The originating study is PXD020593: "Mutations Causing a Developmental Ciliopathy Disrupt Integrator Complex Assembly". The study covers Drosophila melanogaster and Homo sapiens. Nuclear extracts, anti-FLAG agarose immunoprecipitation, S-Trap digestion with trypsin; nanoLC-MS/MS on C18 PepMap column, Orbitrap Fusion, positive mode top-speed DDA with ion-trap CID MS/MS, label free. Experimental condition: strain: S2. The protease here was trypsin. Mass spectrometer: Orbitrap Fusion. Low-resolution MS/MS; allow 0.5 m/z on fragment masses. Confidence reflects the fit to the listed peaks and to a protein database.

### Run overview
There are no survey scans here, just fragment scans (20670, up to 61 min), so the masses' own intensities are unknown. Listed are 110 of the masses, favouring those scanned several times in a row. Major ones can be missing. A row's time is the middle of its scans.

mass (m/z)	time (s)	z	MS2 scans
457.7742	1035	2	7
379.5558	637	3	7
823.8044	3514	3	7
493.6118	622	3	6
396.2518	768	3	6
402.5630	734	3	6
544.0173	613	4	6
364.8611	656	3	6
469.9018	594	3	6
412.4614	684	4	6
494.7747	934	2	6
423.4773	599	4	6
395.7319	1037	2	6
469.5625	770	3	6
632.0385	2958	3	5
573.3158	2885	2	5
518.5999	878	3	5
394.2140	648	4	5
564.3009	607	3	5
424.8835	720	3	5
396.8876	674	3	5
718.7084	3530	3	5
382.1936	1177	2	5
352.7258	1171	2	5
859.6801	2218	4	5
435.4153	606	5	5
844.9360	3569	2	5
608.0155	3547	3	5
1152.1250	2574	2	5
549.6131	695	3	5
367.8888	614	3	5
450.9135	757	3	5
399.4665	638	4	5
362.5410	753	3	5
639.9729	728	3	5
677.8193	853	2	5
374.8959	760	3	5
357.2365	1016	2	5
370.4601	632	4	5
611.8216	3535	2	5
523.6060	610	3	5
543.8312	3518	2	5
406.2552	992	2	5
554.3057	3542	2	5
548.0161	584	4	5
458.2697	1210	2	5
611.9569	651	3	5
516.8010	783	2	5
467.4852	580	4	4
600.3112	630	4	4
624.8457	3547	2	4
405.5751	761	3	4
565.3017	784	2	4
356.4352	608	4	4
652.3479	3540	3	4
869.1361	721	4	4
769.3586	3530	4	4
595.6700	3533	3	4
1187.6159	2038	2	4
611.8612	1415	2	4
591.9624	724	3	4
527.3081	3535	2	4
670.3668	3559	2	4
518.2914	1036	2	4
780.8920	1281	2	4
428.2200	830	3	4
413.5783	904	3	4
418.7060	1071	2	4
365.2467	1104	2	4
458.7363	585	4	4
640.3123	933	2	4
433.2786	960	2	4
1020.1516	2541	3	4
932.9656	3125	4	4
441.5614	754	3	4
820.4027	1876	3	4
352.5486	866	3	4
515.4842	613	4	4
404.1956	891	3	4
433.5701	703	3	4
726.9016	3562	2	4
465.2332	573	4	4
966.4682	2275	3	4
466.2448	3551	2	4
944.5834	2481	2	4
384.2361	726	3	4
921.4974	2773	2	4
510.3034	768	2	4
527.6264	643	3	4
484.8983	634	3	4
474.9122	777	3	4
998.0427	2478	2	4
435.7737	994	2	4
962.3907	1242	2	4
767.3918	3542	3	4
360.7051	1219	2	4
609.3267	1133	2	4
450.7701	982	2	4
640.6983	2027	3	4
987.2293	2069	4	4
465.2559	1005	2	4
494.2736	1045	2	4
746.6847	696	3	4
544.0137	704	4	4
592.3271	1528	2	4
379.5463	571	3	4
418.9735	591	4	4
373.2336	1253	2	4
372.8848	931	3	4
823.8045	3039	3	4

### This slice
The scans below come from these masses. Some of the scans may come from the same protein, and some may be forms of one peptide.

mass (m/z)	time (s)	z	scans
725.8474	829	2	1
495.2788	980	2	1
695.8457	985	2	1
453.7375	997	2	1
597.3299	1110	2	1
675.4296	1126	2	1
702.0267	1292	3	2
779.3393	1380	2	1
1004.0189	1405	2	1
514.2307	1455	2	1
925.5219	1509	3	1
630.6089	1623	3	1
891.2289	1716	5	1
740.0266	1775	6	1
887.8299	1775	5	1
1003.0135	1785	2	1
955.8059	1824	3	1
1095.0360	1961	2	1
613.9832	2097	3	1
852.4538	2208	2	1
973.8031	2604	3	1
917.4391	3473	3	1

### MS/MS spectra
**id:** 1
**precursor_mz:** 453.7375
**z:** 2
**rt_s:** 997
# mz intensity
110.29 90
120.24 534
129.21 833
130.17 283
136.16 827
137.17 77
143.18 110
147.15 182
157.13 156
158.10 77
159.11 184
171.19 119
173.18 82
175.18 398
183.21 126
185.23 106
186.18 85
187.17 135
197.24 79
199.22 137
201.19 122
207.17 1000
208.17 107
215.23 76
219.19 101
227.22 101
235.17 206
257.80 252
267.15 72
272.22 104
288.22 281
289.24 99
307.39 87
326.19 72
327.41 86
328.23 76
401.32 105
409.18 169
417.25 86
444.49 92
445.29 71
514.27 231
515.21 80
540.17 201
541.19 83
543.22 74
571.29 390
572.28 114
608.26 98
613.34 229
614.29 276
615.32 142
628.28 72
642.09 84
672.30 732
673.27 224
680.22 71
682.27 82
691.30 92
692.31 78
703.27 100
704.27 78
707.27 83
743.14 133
Peak identities:
y1 175.18
y3 417.25
y4 514.27
y4^2+ 257.80
y5 571.29
y6 672.30
b2 235.17
y1-18 157.13
a2 207.17
Imm-F 120.24
y4 iso1 515.21
y5 iso1 572.28
y6 iso1 673.27
Interpretation: SFTGPLER
Assignment confidence: 99%
Lower-ranked matches: none in contention

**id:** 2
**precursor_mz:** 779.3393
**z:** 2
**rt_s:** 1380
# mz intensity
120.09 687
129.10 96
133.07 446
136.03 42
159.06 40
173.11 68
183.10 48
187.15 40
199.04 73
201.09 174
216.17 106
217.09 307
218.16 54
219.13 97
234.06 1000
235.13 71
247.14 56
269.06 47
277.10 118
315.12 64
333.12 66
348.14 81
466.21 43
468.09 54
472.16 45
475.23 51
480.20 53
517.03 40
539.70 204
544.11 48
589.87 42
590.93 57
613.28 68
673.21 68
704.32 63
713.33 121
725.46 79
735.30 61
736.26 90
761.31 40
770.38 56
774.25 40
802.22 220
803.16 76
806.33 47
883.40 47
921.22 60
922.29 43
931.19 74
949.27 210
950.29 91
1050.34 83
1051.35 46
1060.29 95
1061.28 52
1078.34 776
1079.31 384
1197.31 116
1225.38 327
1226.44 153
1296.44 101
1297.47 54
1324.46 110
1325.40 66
Peak identities:
y1 133.07
y2 234.06
y3 333.12
y4 480.20
b4 544.11
b5 673.21
b6 802.22
b7 949.27
b8 1078.34
b8^2+ 539.70
b9 1225.38
b10 1324.46
b11^2+ 713.33
y2-17 217.09
y3-18 315.12
b2-17 269.06
b7-18 931.19
b8-18 1060.29
a6 774.25
a8 1050.34
a10 1296.44
prec-18^2+ 770.38
Imm-F 120.09
b6 iso1 803.16
b7 iso1 950.29
b8 iso1 1079.31
b9 iso1 1226.44
b10 iso1 1325.40
Interpretation: EREEEEFEFVTN
Assignment confidence: 99%
Lower-ranked matches: none in contention

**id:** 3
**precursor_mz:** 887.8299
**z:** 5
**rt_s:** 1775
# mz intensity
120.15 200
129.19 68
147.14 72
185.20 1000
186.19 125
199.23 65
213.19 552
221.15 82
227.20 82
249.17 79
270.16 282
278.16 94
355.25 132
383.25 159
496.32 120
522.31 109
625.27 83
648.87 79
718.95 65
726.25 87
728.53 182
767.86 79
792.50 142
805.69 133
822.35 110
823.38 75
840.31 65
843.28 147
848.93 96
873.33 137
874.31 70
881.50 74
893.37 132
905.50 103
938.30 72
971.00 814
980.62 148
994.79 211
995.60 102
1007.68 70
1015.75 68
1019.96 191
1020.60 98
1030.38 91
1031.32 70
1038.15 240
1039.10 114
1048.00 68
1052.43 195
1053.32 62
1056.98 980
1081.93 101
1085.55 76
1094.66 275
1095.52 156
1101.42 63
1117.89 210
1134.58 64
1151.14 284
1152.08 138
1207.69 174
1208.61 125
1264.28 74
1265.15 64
Peak identities:
y1 147.14
y2 278.16
y4 522.31
y6^2+ 383.25
y7 822.35
y8 893.37
y9 1030.38
y10 1101.42
y13^2+ 718.95
y17^2+ 980.62
y18^2+ 1038.15
y19^2+ 1094.66
y20^2+ 1151.14
y20^3+ 767.86
y21^2+ 1207.69
y21^3+ 805.69
y22^2+ 1264.28
y22^3+ 843.28
y30^3+ 1117.89
b2 213.19
b10 1085.55
y1-18 129.19
a2 185.20
Imm-F 120.15
y7 iso1 823.38
y9 iso1 1031.32
Interpretation: IVFTGEGDHEPESQPGDIIILLDEKEHSTFAHAGQDLMMK
Assignment confidence: 90%
Lower-ranked matches: none in contention

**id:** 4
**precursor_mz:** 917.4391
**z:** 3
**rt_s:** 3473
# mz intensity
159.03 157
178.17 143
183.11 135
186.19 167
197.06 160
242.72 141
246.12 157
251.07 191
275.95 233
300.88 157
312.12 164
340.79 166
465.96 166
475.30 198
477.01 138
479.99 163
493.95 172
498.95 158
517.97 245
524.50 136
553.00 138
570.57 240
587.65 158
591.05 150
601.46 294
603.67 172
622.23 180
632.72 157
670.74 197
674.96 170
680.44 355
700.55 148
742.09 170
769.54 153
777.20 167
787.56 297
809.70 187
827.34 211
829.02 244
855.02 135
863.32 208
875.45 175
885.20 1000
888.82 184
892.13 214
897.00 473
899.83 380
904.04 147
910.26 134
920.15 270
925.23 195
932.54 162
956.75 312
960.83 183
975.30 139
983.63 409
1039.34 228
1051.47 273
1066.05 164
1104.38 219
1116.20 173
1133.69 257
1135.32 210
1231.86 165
Peak identities: -
Interpretation: unassigned

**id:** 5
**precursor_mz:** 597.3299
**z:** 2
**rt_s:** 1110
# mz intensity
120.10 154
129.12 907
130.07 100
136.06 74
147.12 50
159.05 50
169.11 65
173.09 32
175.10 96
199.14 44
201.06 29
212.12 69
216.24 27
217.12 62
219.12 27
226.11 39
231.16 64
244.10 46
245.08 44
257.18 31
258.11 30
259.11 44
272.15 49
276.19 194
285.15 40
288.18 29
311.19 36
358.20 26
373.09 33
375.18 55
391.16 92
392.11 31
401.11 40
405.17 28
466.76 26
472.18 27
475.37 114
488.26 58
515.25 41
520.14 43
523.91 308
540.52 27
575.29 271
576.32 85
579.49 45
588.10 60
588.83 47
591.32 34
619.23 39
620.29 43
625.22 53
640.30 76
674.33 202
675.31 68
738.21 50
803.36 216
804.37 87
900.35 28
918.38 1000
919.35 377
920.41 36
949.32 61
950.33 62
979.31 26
Peak identities:
y1 175.10
y2 288.18
y3 375.18
y4 488.26
y5 575.29
y6 674.33
y7 803.36
y8 918.38
y9^2+ 523.91
b2 276.19
b3 391.16
b4 520.14
b5 619.23
y3-17 358.20
y8-18 900.35
b2-17 259.11
b3-18 373.09
b3 iso1 392.11
y5 iso1 576.32
y6 iso1 675.31
y7 iso1 804.37
y8 iso1 919.35
Interpretation: FKDEVSLSLR
Assignment confidence: 99%
Lower-ranked matches: none in contention

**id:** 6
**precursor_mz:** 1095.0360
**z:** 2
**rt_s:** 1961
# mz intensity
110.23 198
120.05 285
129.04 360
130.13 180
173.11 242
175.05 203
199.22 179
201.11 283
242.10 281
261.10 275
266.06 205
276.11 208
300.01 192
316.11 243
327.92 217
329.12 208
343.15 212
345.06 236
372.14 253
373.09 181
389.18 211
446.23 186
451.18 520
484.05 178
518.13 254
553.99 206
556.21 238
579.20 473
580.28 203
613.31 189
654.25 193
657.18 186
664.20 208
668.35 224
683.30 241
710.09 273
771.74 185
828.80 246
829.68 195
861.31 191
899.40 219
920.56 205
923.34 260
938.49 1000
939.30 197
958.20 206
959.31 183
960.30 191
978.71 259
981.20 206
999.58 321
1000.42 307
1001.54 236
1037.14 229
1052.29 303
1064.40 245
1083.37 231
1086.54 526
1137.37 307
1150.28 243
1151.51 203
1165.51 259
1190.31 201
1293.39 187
Peak identities:
y1 175.05
y2 276.11
y5 518.13
y8 923.34
y9 1052.29
y10 1165.51
y11 1293.39
y16^2+ 938.49
b4 451.18
b5 579.20
b6 710.09
b10 1137.37
y6-17 664.20
b5 iso1 580.28
Interpretation: DVVHQMSVQLEELYNGATR
Assignment confidence: 99%
Lower-ranked matches: none in contention

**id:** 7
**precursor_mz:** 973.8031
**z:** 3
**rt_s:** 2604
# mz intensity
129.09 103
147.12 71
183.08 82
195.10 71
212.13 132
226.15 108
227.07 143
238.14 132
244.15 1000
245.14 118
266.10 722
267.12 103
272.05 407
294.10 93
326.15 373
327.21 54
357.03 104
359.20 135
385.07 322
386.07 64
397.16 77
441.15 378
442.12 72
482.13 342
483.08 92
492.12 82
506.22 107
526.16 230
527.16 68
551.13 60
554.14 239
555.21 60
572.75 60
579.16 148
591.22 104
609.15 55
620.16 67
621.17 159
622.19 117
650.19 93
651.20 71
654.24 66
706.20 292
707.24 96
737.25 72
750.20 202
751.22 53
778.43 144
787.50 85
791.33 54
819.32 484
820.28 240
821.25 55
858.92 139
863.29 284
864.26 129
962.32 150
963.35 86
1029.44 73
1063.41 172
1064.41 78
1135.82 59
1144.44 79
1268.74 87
Peak identities:
y1 147.12
y2 244.15
y3 359.20
y4 506.22
y5 621.17
y6 750.20
y7 863.29
y8 962.32
y9 1063.41
y15^2+ 858.92
y20^2+ 1135.82
b2 272.05
b3 385.07
b4 482.13
b5 579.16
b6 650.19
b19^2+ 1029.44
y1-18 129.09
y2-18 226.15
y2-17 227.07
b15-18^2+ 791.33
a3 357.03
a5 551.13
b3 iso1 386.07
b4 iso1 483.08
y6 iso1 751.22
y7 iso1 864.26
y8 iso1 963.35
y9 iso1 1064.41
Interpretation: [-17.0265]-QC[+57.0215]LPPAPEVDIPIDAEQTVLEDFDPK
Assignment confidence: 99%
Lower-ranked matches: none in contention

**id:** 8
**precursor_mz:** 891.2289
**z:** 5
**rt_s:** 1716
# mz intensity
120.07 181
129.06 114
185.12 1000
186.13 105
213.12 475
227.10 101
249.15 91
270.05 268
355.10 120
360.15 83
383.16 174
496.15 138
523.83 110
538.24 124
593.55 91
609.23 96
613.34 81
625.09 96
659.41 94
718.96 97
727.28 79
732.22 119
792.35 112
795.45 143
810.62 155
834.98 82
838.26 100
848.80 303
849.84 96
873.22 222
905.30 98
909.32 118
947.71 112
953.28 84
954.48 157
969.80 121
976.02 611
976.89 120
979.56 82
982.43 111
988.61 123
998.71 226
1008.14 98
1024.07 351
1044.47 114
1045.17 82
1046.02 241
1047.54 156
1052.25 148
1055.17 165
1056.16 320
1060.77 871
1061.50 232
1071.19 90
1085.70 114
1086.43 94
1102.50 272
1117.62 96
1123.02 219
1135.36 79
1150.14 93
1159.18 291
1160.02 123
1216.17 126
Peak identities:
y4 538.24
y7 838.26
y8 909.32
y9^2+ 523.83
y10 1117.62
y13^2+ 727.28
y14^2+ 795.45
y17^2+ 988.61
y18^2+ 1046.02
y19^2+ 1102.50
y20^2+ 1159.18
y22^3+ 848.80
y26^3+ 976.02
y30^3+ 1123.02
b2 213.12
b3 360.15
y1-18 129.06
a2 185.12
Imm-F 120.07
Interpretation: IVFTGEGDHEPESQPGDIIILLDEKEHSTFAHAGQDLM[+15.9949]MK with an M+1 precursor
Assignment confidence: 45%
Lower-ranked matches: IVFTGEGDHEPESQPGDIIILLDEKEHSTFAHAGQDLMM[+15.9949]K with an M+1 precursor [45%]

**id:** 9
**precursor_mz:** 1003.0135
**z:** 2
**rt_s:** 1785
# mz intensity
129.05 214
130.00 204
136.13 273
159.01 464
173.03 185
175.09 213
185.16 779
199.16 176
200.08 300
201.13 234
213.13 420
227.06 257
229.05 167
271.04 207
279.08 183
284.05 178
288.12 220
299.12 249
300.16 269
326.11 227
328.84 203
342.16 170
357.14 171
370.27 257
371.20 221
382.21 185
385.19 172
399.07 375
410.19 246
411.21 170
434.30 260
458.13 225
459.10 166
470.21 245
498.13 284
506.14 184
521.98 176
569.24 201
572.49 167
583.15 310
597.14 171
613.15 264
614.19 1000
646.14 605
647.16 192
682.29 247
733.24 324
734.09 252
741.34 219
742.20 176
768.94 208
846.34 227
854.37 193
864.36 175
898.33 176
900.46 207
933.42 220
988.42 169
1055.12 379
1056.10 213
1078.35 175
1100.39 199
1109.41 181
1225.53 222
Peak identities:
y1 175.09
y4 521.98
y9 1109.41
b2 129.05
b3 200.08
b4 271.04
b5 399.07
b6 498.13
b8 682.29
y2-17 229.05
b5-17 382.21
a6 470.21
Interpretation: AGAAQVIAVDC[+57.0215]SNIIEFAR
Assignment confidence: 90%
Lower-ranked matches: none in contention

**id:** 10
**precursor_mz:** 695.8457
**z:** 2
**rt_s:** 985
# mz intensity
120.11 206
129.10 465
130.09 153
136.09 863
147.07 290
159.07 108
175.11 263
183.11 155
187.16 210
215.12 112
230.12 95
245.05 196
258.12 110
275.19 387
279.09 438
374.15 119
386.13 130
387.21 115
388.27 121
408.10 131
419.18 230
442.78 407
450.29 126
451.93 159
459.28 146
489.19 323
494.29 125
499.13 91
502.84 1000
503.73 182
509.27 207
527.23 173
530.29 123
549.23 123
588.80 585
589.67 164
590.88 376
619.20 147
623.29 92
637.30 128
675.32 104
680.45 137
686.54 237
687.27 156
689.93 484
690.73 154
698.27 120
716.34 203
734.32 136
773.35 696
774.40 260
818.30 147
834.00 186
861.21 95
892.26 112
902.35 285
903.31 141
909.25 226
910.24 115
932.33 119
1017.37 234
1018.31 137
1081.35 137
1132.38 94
Peak identities:
y1 147.07
y2 275.19
y3 388.27
y4 459.28
y5 530.29
y7 716.34
y8 773.35
y9 902.35
y9^2+ 451.93
y10 1017.37
y10^2+ 509.27
y11^2+ 590.88
b3 374.15
b4 489.19
b6 675.32
b8 861.21
b9 932.33
y1-18 129.10
y2-17 258.12
y9-18^2+ 442.78
a2 183.11
Imm-Y 136.09
y8 iso1 774.40
y9 iso1 903.31
y10 iso1 1018.31
Interpretation: [-17.0265]-QVYDEGGEAAIKK
Assignment confidence: 99%
Lower-ranked matches: none in contention

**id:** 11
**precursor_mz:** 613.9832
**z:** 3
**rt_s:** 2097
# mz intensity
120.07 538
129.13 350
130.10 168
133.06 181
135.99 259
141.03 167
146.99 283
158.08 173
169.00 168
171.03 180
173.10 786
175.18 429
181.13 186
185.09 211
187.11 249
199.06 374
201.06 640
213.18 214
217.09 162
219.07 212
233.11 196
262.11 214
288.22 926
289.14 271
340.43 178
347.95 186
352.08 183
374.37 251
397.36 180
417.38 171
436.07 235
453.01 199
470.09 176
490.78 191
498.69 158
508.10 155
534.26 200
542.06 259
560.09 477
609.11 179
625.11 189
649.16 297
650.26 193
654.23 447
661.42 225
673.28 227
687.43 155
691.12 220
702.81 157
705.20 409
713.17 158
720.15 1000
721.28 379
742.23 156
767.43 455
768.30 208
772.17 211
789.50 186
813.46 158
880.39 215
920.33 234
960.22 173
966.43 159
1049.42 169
Peak identities:
y1 146.99
y3 289.14
y4 436.07
y6 654.23
y7 767.43
y8 880.39
b2 201.06
b14^2+ 702.81
y1-18 129.13
a2 173.10
Imm-F 120.07
y7 iso1 768.30
Interpretation: TVLDVGC[+57.0215]GTGILSMFAAK
Assignment confidence: 90%
Lower-ranked matches: none in contention

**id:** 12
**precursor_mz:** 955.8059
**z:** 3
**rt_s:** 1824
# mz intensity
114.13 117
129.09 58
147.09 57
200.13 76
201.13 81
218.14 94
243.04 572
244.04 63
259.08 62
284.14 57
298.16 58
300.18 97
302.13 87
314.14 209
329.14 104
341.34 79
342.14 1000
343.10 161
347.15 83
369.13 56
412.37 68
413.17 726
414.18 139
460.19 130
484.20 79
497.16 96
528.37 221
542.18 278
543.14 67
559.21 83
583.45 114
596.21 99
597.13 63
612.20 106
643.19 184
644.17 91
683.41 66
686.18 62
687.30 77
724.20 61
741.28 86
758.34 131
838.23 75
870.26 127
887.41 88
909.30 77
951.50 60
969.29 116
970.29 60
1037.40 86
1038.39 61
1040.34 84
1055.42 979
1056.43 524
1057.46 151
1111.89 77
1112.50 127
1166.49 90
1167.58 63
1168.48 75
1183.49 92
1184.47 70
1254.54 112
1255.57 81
Peak identities:
y1 147.09
y2 218.14
y3 347.15
y4 460.19
y5 559.21
y6 687.30
y7 758.34
y8 887.41
y11 1183.49
y21^2+ 1112.50
b1 114.13
b2 243.04
b3 342.14
b4 413.17
b5 542.18
b6 643.19
y1-18 129.09
y2-18 200.13
y2-17 201.13
y3-18 329.14
y11-17 1166.49
b10-18 1037.40
b13-18^2+ 683.41
a3 314.14
y10^2+ or b10^2+ 528.37
b10 or y10 1055.42
b12 or y12 1254.54
b4 iso1 414.18
b5 iso1 543.14
b6 iso1 644.17
b10-18 iso1 1038.39
y11-17 iso1 1167.58
y11 iso1 1184.47
Interpretation: [+42.0106]-AEVAETPSVEAQEEVAQPAEAQVLEAK
Assignment confidence: 99%
Lower-ranked matches: none in contention

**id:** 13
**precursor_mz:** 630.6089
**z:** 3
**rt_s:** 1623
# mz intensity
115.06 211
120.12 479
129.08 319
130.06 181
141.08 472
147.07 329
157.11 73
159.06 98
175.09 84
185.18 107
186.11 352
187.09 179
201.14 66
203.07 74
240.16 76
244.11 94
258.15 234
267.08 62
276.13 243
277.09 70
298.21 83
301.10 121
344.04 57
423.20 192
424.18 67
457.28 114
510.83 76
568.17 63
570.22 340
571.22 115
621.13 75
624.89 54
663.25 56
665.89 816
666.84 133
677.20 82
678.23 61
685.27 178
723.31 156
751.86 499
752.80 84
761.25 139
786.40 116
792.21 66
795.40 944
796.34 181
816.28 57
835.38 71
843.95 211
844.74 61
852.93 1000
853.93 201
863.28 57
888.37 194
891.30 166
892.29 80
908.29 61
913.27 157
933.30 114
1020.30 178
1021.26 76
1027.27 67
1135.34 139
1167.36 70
Peak identities:
y1 147.07
y2 276.13
y3 423.20
y4 570.22
y5 685.27
y6 816.28
y7 913.27
y7^2+ 457.28
y8 1027.27
y10^2+ 665.89
y11^2+ 723.31
y12^2+ 751.86
y13^2+ 795.40
y14^2+ 852.93
y15^2+ 888.37
b2 115.06
b3 186.11
b4 301.10
y1-18 129.08
y2-18 258.15
y13-18^2+ 786.40
y14-18^2+ 843.95
prec-18^3+ 624.89
Imm-F 120.12
y3 iso1 424.18
y4 iso1 571.22
Interpretation: GGADSGDFRNPMDFFEK
Assignment confidence: 99%
Lower-ranked matches: none in contention

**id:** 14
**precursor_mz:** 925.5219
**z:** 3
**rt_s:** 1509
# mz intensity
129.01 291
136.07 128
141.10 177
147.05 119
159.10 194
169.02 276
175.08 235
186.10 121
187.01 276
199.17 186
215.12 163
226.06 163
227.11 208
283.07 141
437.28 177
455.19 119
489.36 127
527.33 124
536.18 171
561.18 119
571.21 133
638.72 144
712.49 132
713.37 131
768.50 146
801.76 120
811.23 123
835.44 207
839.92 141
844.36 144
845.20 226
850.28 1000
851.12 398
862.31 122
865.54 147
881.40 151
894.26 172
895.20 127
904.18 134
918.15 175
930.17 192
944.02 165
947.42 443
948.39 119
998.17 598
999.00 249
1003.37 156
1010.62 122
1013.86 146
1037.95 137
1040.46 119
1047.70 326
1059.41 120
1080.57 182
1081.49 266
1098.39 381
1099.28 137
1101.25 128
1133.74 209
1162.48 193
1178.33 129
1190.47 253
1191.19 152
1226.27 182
Peak identities:
y1 175.08
y10 1080.57
y14^2+ 712.49
y17^2+ 862.31
y19^2+ 947.42
y20^2+ 998.17
y21^2+ 1047.70
y22^2+ 1098.39
y23^2+ 1133.74
y24^2+ 1162.48
y26^2+ 1226.27
y27^3+ 850.28
b2 227.11
b10 881.40
a2 199.17
Interpretation: LLPAGGATVTGNSVIGGTKPNSVQILGPR
Assignment confidence: 99%
Lower-ranked matches: none in contention

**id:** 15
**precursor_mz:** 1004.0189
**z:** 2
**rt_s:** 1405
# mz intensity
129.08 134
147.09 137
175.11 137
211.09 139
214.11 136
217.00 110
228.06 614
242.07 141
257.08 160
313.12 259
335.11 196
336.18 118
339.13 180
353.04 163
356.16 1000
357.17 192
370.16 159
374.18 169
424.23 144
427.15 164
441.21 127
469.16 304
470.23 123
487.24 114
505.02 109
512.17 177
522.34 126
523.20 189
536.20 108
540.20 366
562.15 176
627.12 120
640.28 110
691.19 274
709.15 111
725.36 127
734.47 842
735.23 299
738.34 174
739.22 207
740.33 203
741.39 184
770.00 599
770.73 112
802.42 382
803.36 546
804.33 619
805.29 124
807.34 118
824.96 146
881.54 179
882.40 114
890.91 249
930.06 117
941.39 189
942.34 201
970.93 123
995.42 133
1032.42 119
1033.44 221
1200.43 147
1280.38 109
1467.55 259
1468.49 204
Peak identities:
y1 175.11
y2 335.11
y4 562.15
y5 691.19
y6 804.33
y7 941.39
y9 1200.43
y12 1467.55
y12^2+ 734.47
y13^2+ 770.00
b2 228.06
b3 356.16
b4 469.16
b5 540.20
b8 807.34
b2-17 211.09
b3-17 339.13
b5-17 523.20
a4 441.21
a5 512.17
b3 iso1 357.17
b4 iso1 470.23
y6 iso1 805.29
y12 iso1 1468.49
Interpretation: VQQIAPGIMQHIEQVC[+57.0215]R
Assignment confidence: 99%
Lower-ranked matches: none in contention

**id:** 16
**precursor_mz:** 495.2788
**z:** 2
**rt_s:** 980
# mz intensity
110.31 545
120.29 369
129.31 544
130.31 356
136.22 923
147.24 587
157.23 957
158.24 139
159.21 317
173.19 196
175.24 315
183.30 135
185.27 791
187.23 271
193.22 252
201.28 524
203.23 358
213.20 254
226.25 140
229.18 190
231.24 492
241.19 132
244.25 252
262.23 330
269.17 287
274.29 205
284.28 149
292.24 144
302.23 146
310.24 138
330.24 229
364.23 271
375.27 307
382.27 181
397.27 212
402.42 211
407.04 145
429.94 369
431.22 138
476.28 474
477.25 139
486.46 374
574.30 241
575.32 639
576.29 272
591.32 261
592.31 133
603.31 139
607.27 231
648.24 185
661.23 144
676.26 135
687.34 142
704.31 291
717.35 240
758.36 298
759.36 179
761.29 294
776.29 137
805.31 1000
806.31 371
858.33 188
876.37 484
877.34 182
Peak identities:
y1 147.24
y2 262.23
y3 375.27
y4 476.28
y5 575.32
y6 704.31
y7 805.31
y8 876.37
b2 185.27
y6-17 687.34
b4-18 397.27
a2 157.23
prec-18^2+ 486.46
y4 iso1 477.25
y5 iso1 576.29
y7 iso1 806.31
y8 iso1 877.34
Interpretation: LATEVTLDK
Assignment confidence: 99%
Lower-ranked matches: none in contention

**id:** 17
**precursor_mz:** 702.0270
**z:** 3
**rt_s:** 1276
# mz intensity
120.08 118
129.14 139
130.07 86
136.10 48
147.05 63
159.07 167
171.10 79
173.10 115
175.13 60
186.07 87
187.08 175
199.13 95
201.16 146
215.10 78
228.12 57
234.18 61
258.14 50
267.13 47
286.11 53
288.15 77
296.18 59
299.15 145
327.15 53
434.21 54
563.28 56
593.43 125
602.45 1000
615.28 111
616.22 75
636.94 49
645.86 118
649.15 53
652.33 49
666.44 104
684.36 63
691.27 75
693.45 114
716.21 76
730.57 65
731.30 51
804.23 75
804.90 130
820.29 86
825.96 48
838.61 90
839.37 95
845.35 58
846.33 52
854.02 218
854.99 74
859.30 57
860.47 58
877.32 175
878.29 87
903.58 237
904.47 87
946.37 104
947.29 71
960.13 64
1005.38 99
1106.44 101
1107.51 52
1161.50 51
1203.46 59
Peak identities:
y1 175.13
y2 288.15
y9 1106.44
y10 1203.46
y10^2+ 602.45
y12^2+ 666.44
y15^2+ 854.02
y16^2+ 903.58
y17^2+ 960.13
b2 186.07
b3 299.15
b12^2+ 615.28
y5-18 684.36
y10-18^2+ 593.43
Imm-F 120.08
y9 iso1 1107.51
Interpretation: NAIVVFEGAPETSSREEIR
Assignment confidence: 99%
Lower-ranked matches: none in contention

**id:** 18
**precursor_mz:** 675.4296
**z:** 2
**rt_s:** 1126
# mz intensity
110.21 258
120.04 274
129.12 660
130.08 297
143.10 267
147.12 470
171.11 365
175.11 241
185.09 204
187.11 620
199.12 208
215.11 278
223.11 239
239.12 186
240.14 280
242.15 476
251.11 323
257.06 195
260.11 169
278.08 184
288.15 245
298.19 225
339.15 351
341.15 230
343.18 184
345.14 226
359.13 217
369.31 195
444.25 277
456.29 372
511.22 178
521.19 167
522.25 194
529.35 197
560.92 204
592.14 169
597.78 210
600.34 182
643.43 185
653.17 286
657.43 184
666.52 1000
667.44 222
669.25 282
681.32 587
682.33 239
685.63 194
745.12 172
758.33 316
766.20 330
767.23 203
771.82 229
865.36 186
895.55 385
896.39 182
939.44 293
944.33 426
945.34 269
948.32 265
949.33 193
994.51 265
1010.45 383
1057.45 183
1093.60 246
Peak identities:
y1 147.12
y2 260.11
y3 359.13
y4 456.29
y6 681.32
y8 895.55
y9 994.51
y10 1093.60
b2 257.06
b6 669.25
b7 766.20
y1-18 129.12
y2-18 242.15
b2-18 239.12
b2-17 240.14
b3-17 339.15
y3-18 or y6^2+ 341.15
prec-18^2+ 666.52
y6 iso1 682.33
b7 iso1 767.23
y8 iso1 896.39
Interpretation: QQVVTIPKPVIK
Assignment confidence: 99%
Lower-ranked matches: none in contention

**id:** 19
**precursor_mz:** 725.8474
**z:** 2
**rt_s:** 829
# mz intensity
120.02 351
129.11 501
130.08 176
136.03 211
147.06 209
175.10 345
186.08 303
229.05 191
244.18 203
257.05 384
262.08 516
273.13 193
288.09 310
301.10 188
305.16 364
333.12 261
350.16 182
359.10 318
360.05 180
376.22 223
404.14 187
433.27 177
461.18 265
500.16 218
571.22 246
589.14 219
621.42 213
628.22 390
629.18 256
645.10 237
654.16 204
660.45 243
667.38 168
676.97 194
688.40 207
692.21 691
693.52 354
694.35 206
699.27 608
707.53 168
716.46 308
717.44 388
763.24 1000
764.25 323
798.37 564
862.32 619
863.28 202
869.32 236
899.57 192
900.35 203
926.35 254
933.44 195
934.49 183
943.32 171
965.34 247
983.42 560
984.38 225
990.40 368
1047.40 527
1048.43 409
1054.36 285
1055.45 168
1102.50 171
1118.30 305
Peak identities:
y1 175.10
y7 692.21
y8 763.24
y9 862.32
y10 933.44
y11 990.40
y12 1047.40
y13 1118.30
b3 262.08
b4 333.12
b5 404.14
b6 461.18
b8 589.14
b9 688.40
b7-18 500.16
b8-18 571.22
b12-18 869.32
b13-18 926.35
prec-18^2+ 716.46
y8 iso1 764.25
y9 iso1 863.28
y12 iso1 1048.43
Interpretation: FGGAAGGAVAGAGM[+15.9949]GQR
Assignment confidence: 99%
Lower-ranked matches: none in contention

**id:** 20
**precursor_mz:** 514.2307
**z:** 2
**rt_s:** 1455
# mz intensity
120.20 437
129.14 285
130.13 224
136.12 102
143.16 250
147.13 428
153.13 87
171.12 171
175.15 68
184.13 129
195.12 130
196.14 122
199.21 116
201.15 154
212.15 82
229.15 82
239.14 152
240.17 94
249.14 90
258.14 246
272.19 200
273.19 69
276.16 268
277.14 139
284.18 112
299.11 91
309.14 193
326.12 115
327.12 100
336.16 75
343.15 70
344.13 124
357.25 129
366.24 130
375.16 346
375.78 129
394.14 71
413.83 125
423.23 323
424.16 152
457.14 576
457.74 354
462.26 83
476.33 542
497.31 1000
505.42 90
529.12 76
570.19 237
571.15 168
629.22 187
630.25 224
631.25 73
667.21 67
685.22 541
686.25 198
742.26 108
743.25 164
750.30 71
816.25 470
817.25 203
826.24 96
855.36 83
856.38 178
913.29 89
Compared with scan 13, this peptide measures about 862.36 Da lighter. The peaks in common include scan 13's y1, y2, y3, y4, y5, y6, y7 and y7^2+.
Peak identities:
y1 147.13
y2 276.16
y3 423.23
y4 570.19
y5 685.22
y6 816.25
y7 913.29
y7^2+ 457.14
b2 212.15
y2-18 258.14
y5-18 667.21
b2-17 195.12
b3-17 326.12
a2 184.13
prec-18^2+ 505.42
Imm-F 120.20
y5 iso1 686.25
y6 iso1 817.25
Interpretation: NPMDFFEK
Assignment confidence: 99%
Lower-ranked matches: none in contention

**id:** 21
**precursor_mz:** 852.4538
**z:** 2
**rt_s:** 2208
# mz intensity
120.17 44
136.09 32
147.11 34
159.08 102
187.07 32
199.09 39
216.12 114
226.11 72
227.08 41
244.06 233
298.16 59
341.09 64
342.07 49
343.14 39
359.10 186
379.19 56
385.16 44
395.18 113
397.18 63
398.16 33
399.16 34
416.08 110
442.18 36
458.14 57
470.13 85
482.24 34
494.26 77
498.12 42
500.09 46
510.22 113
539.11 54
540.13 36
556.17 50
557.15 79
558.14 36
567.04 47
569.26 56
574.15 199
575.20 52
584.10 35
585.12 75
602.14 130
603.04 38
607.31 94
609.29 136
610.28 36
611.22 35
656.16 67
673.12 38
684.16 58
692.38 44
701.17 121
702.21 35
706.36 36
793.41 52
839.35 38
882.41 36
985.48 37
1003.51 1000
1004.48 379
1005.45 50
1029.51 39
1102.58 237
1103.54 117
Peak identities:
y1 147.11
y3 395.18
y4 494.26
y5 607.31
y6 706.36
y7 793.41
y7^2+ 397.18
y9 1003.51
y10 1102.58
b2 244.06
b3 359.10
b4 416.08
b5 602.14
b6 701.17
y9-18 985.48
b2-18 226.11
b3-18 341.09
b4-17 399.16
b5-18 584.10
b5-17 585.12
b6-17 684.16
a2 216.12
a5 574.15
Imm-W 159.08
b5 iso1 603.04
b6 iso1 702.21
y9 iso1 1004.48
y10 iso1 1103.54
Interpretation: NEDGWVPLSVLVTFK
Assignment confidence: 99%
Lower-ranked matches: none in contention

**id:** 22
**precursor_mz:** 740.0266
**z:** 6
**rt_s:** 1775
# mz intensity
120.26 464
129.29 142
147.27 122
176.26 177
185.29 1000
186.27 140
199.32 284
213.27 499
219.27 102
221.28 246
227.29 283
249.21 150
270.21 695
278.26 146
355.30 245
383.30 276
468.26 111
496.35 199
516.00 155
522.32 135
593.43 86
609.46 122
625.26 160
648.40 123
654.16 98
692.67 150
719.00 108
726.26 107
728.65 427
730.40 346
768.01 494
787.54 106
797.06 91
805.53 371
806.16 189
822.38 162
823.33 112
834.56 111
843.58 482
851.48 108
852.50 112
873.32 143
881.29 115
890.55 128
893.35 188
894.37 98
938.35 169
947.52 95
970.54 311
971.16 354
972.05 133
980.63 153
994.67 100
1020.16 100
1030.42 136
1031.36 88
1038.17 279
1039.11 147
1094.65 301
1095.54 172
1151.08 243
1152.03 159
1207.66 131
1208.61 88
The same neutral mass as scan 3, at another charge and at about the same time. Shared peaks include that scan's y17^2+, y18^2+, y19^2+, y20^2+, y20^3+, y21^2+, y21^3+ and y22^3+.
Peak identities:
y1 147.27
y2 278.26
y4 522.32
y6^2+ 383.30
y7 822.38
y8 893.35
y9 1030.42
y9^2+ 516.00
y13^2+ 719.00
y14^2+ 787.54
y17^2+ 980.63
y18^2+ 1038.17
y19^2+ 1094.65
y20^2+ 1151.08
y20^3+ 768.01
y21^2+ 1207.66
y21^3+ 805.53
y22^3+ 843.58
y26^3+ 970.54
b2 213.27
a2 185.29
b9-18 or y25^3+ 938.35
Imm-F 120.26
y8 iso1 894.37
y9 iso1 1031.36
Interpretation: IVFTGEGDHEPESQPGDIIILLDEKEHSTFAHAGQDLMMK
Assignment confidence: 99%
Lower-ranked matches: none in contention

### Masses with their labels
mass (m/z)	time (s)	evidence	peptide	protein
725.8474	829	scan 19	FGGAAGGAVAGAGM[+15.9949]GQR	HnRNP-K
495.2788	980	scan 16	LATEVTLDK	Taf9
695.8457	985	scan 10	[-17.0265]-QVYDEGGEAAIKK	Droj2
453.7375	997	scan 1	SFTGPLER	Taf9
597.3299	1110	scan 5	FKDEVSLSLR	La
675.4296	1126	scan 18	QQVVTIPKPVIK	Taf9
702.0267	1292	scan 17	NAIVVFEGAPETSSREEIR	La
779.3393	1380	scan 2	EREEEEFEFVTN	Taf9
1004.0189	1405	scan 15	VQQIAPGIMQHIEQVC[+57.0215]R	Droj2
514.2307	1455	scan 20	NPMDFFEK	Droj2
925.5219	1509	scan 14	LLPAGGATVTGNSVIGGTKPNSVQILGPR	BcDNA.LD23876 (Q9Y0Z1)
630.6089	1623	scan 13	GGADSGDFRNPMDFFEK	Droj2
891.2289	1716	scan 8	IVFTGEGDHEPESQPGDIIILLDEKEHSTFAHAGQDLM[+15.9949]MK with an M+1 precursor (site uncertain)	Droj2
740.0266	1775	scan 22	IVFTGEGDHEPESQPGDIIILLDEKEHSTFAHAGQDLMMK	Droj2
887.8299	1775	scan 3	IVFTGEGDHEPESQPGDIIILLDEKEHSTFAHAGQDLMMK	Droj2
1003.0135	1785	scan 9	AGAAQVIAVDC[+57.0215]SNIIEFAR	type I protein arginine methyltransferase (C0MJ37)
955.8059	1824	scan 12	[+42.0106]-AEVAETPSVEAQEEVAQPAEAQVLEAK	La
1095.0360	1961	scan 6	DVVHQMSVQLEELYNGATR	Droj2
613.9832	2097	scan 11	TVLDVGC[+57.0215]GTGILSMFAAK	type I protein arginine methyltransferase (C0MJ37)
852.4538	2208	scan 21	NEDGWVPLSVLVTFK	La
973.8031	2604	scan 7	[-17.0265]-QC[+57.0215]LPPAPEVDIPIDAEQTVLEDFDPK	Droj2
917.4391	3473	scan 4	unassigned	-

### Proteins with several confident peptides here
- Scans 1, 2, 16 and 18: 4 peptides of Transcription initiation factor TFIID subunit 9 (Taf9, Q27272). These scans cover residues 79-95, 177-188 and 267-278 of its 278 residues.
- Scans 3, 6, 7, 8, 10, 13, 15, 20 and 22: 7 peptides of DnaJ-like-2, isoform A (Droj2, Q9VFV9). These scans cover residues 62-91, 112-130, 168-184, 228-267 and 348-373 of its 403 residues.
- Scans 5, 12, 17 and 21: 4 peptides of La protein homolog (La, P40796). These scans cover residues 2-28, 80-94, 263-281 and 328-337 of its 390 residues.
- Scans 9 and 11: 2 peptides of type I protein arginine methyltransferase (CG6554, C0MJ37). These scans cover residues 94-130 of its 376 residues.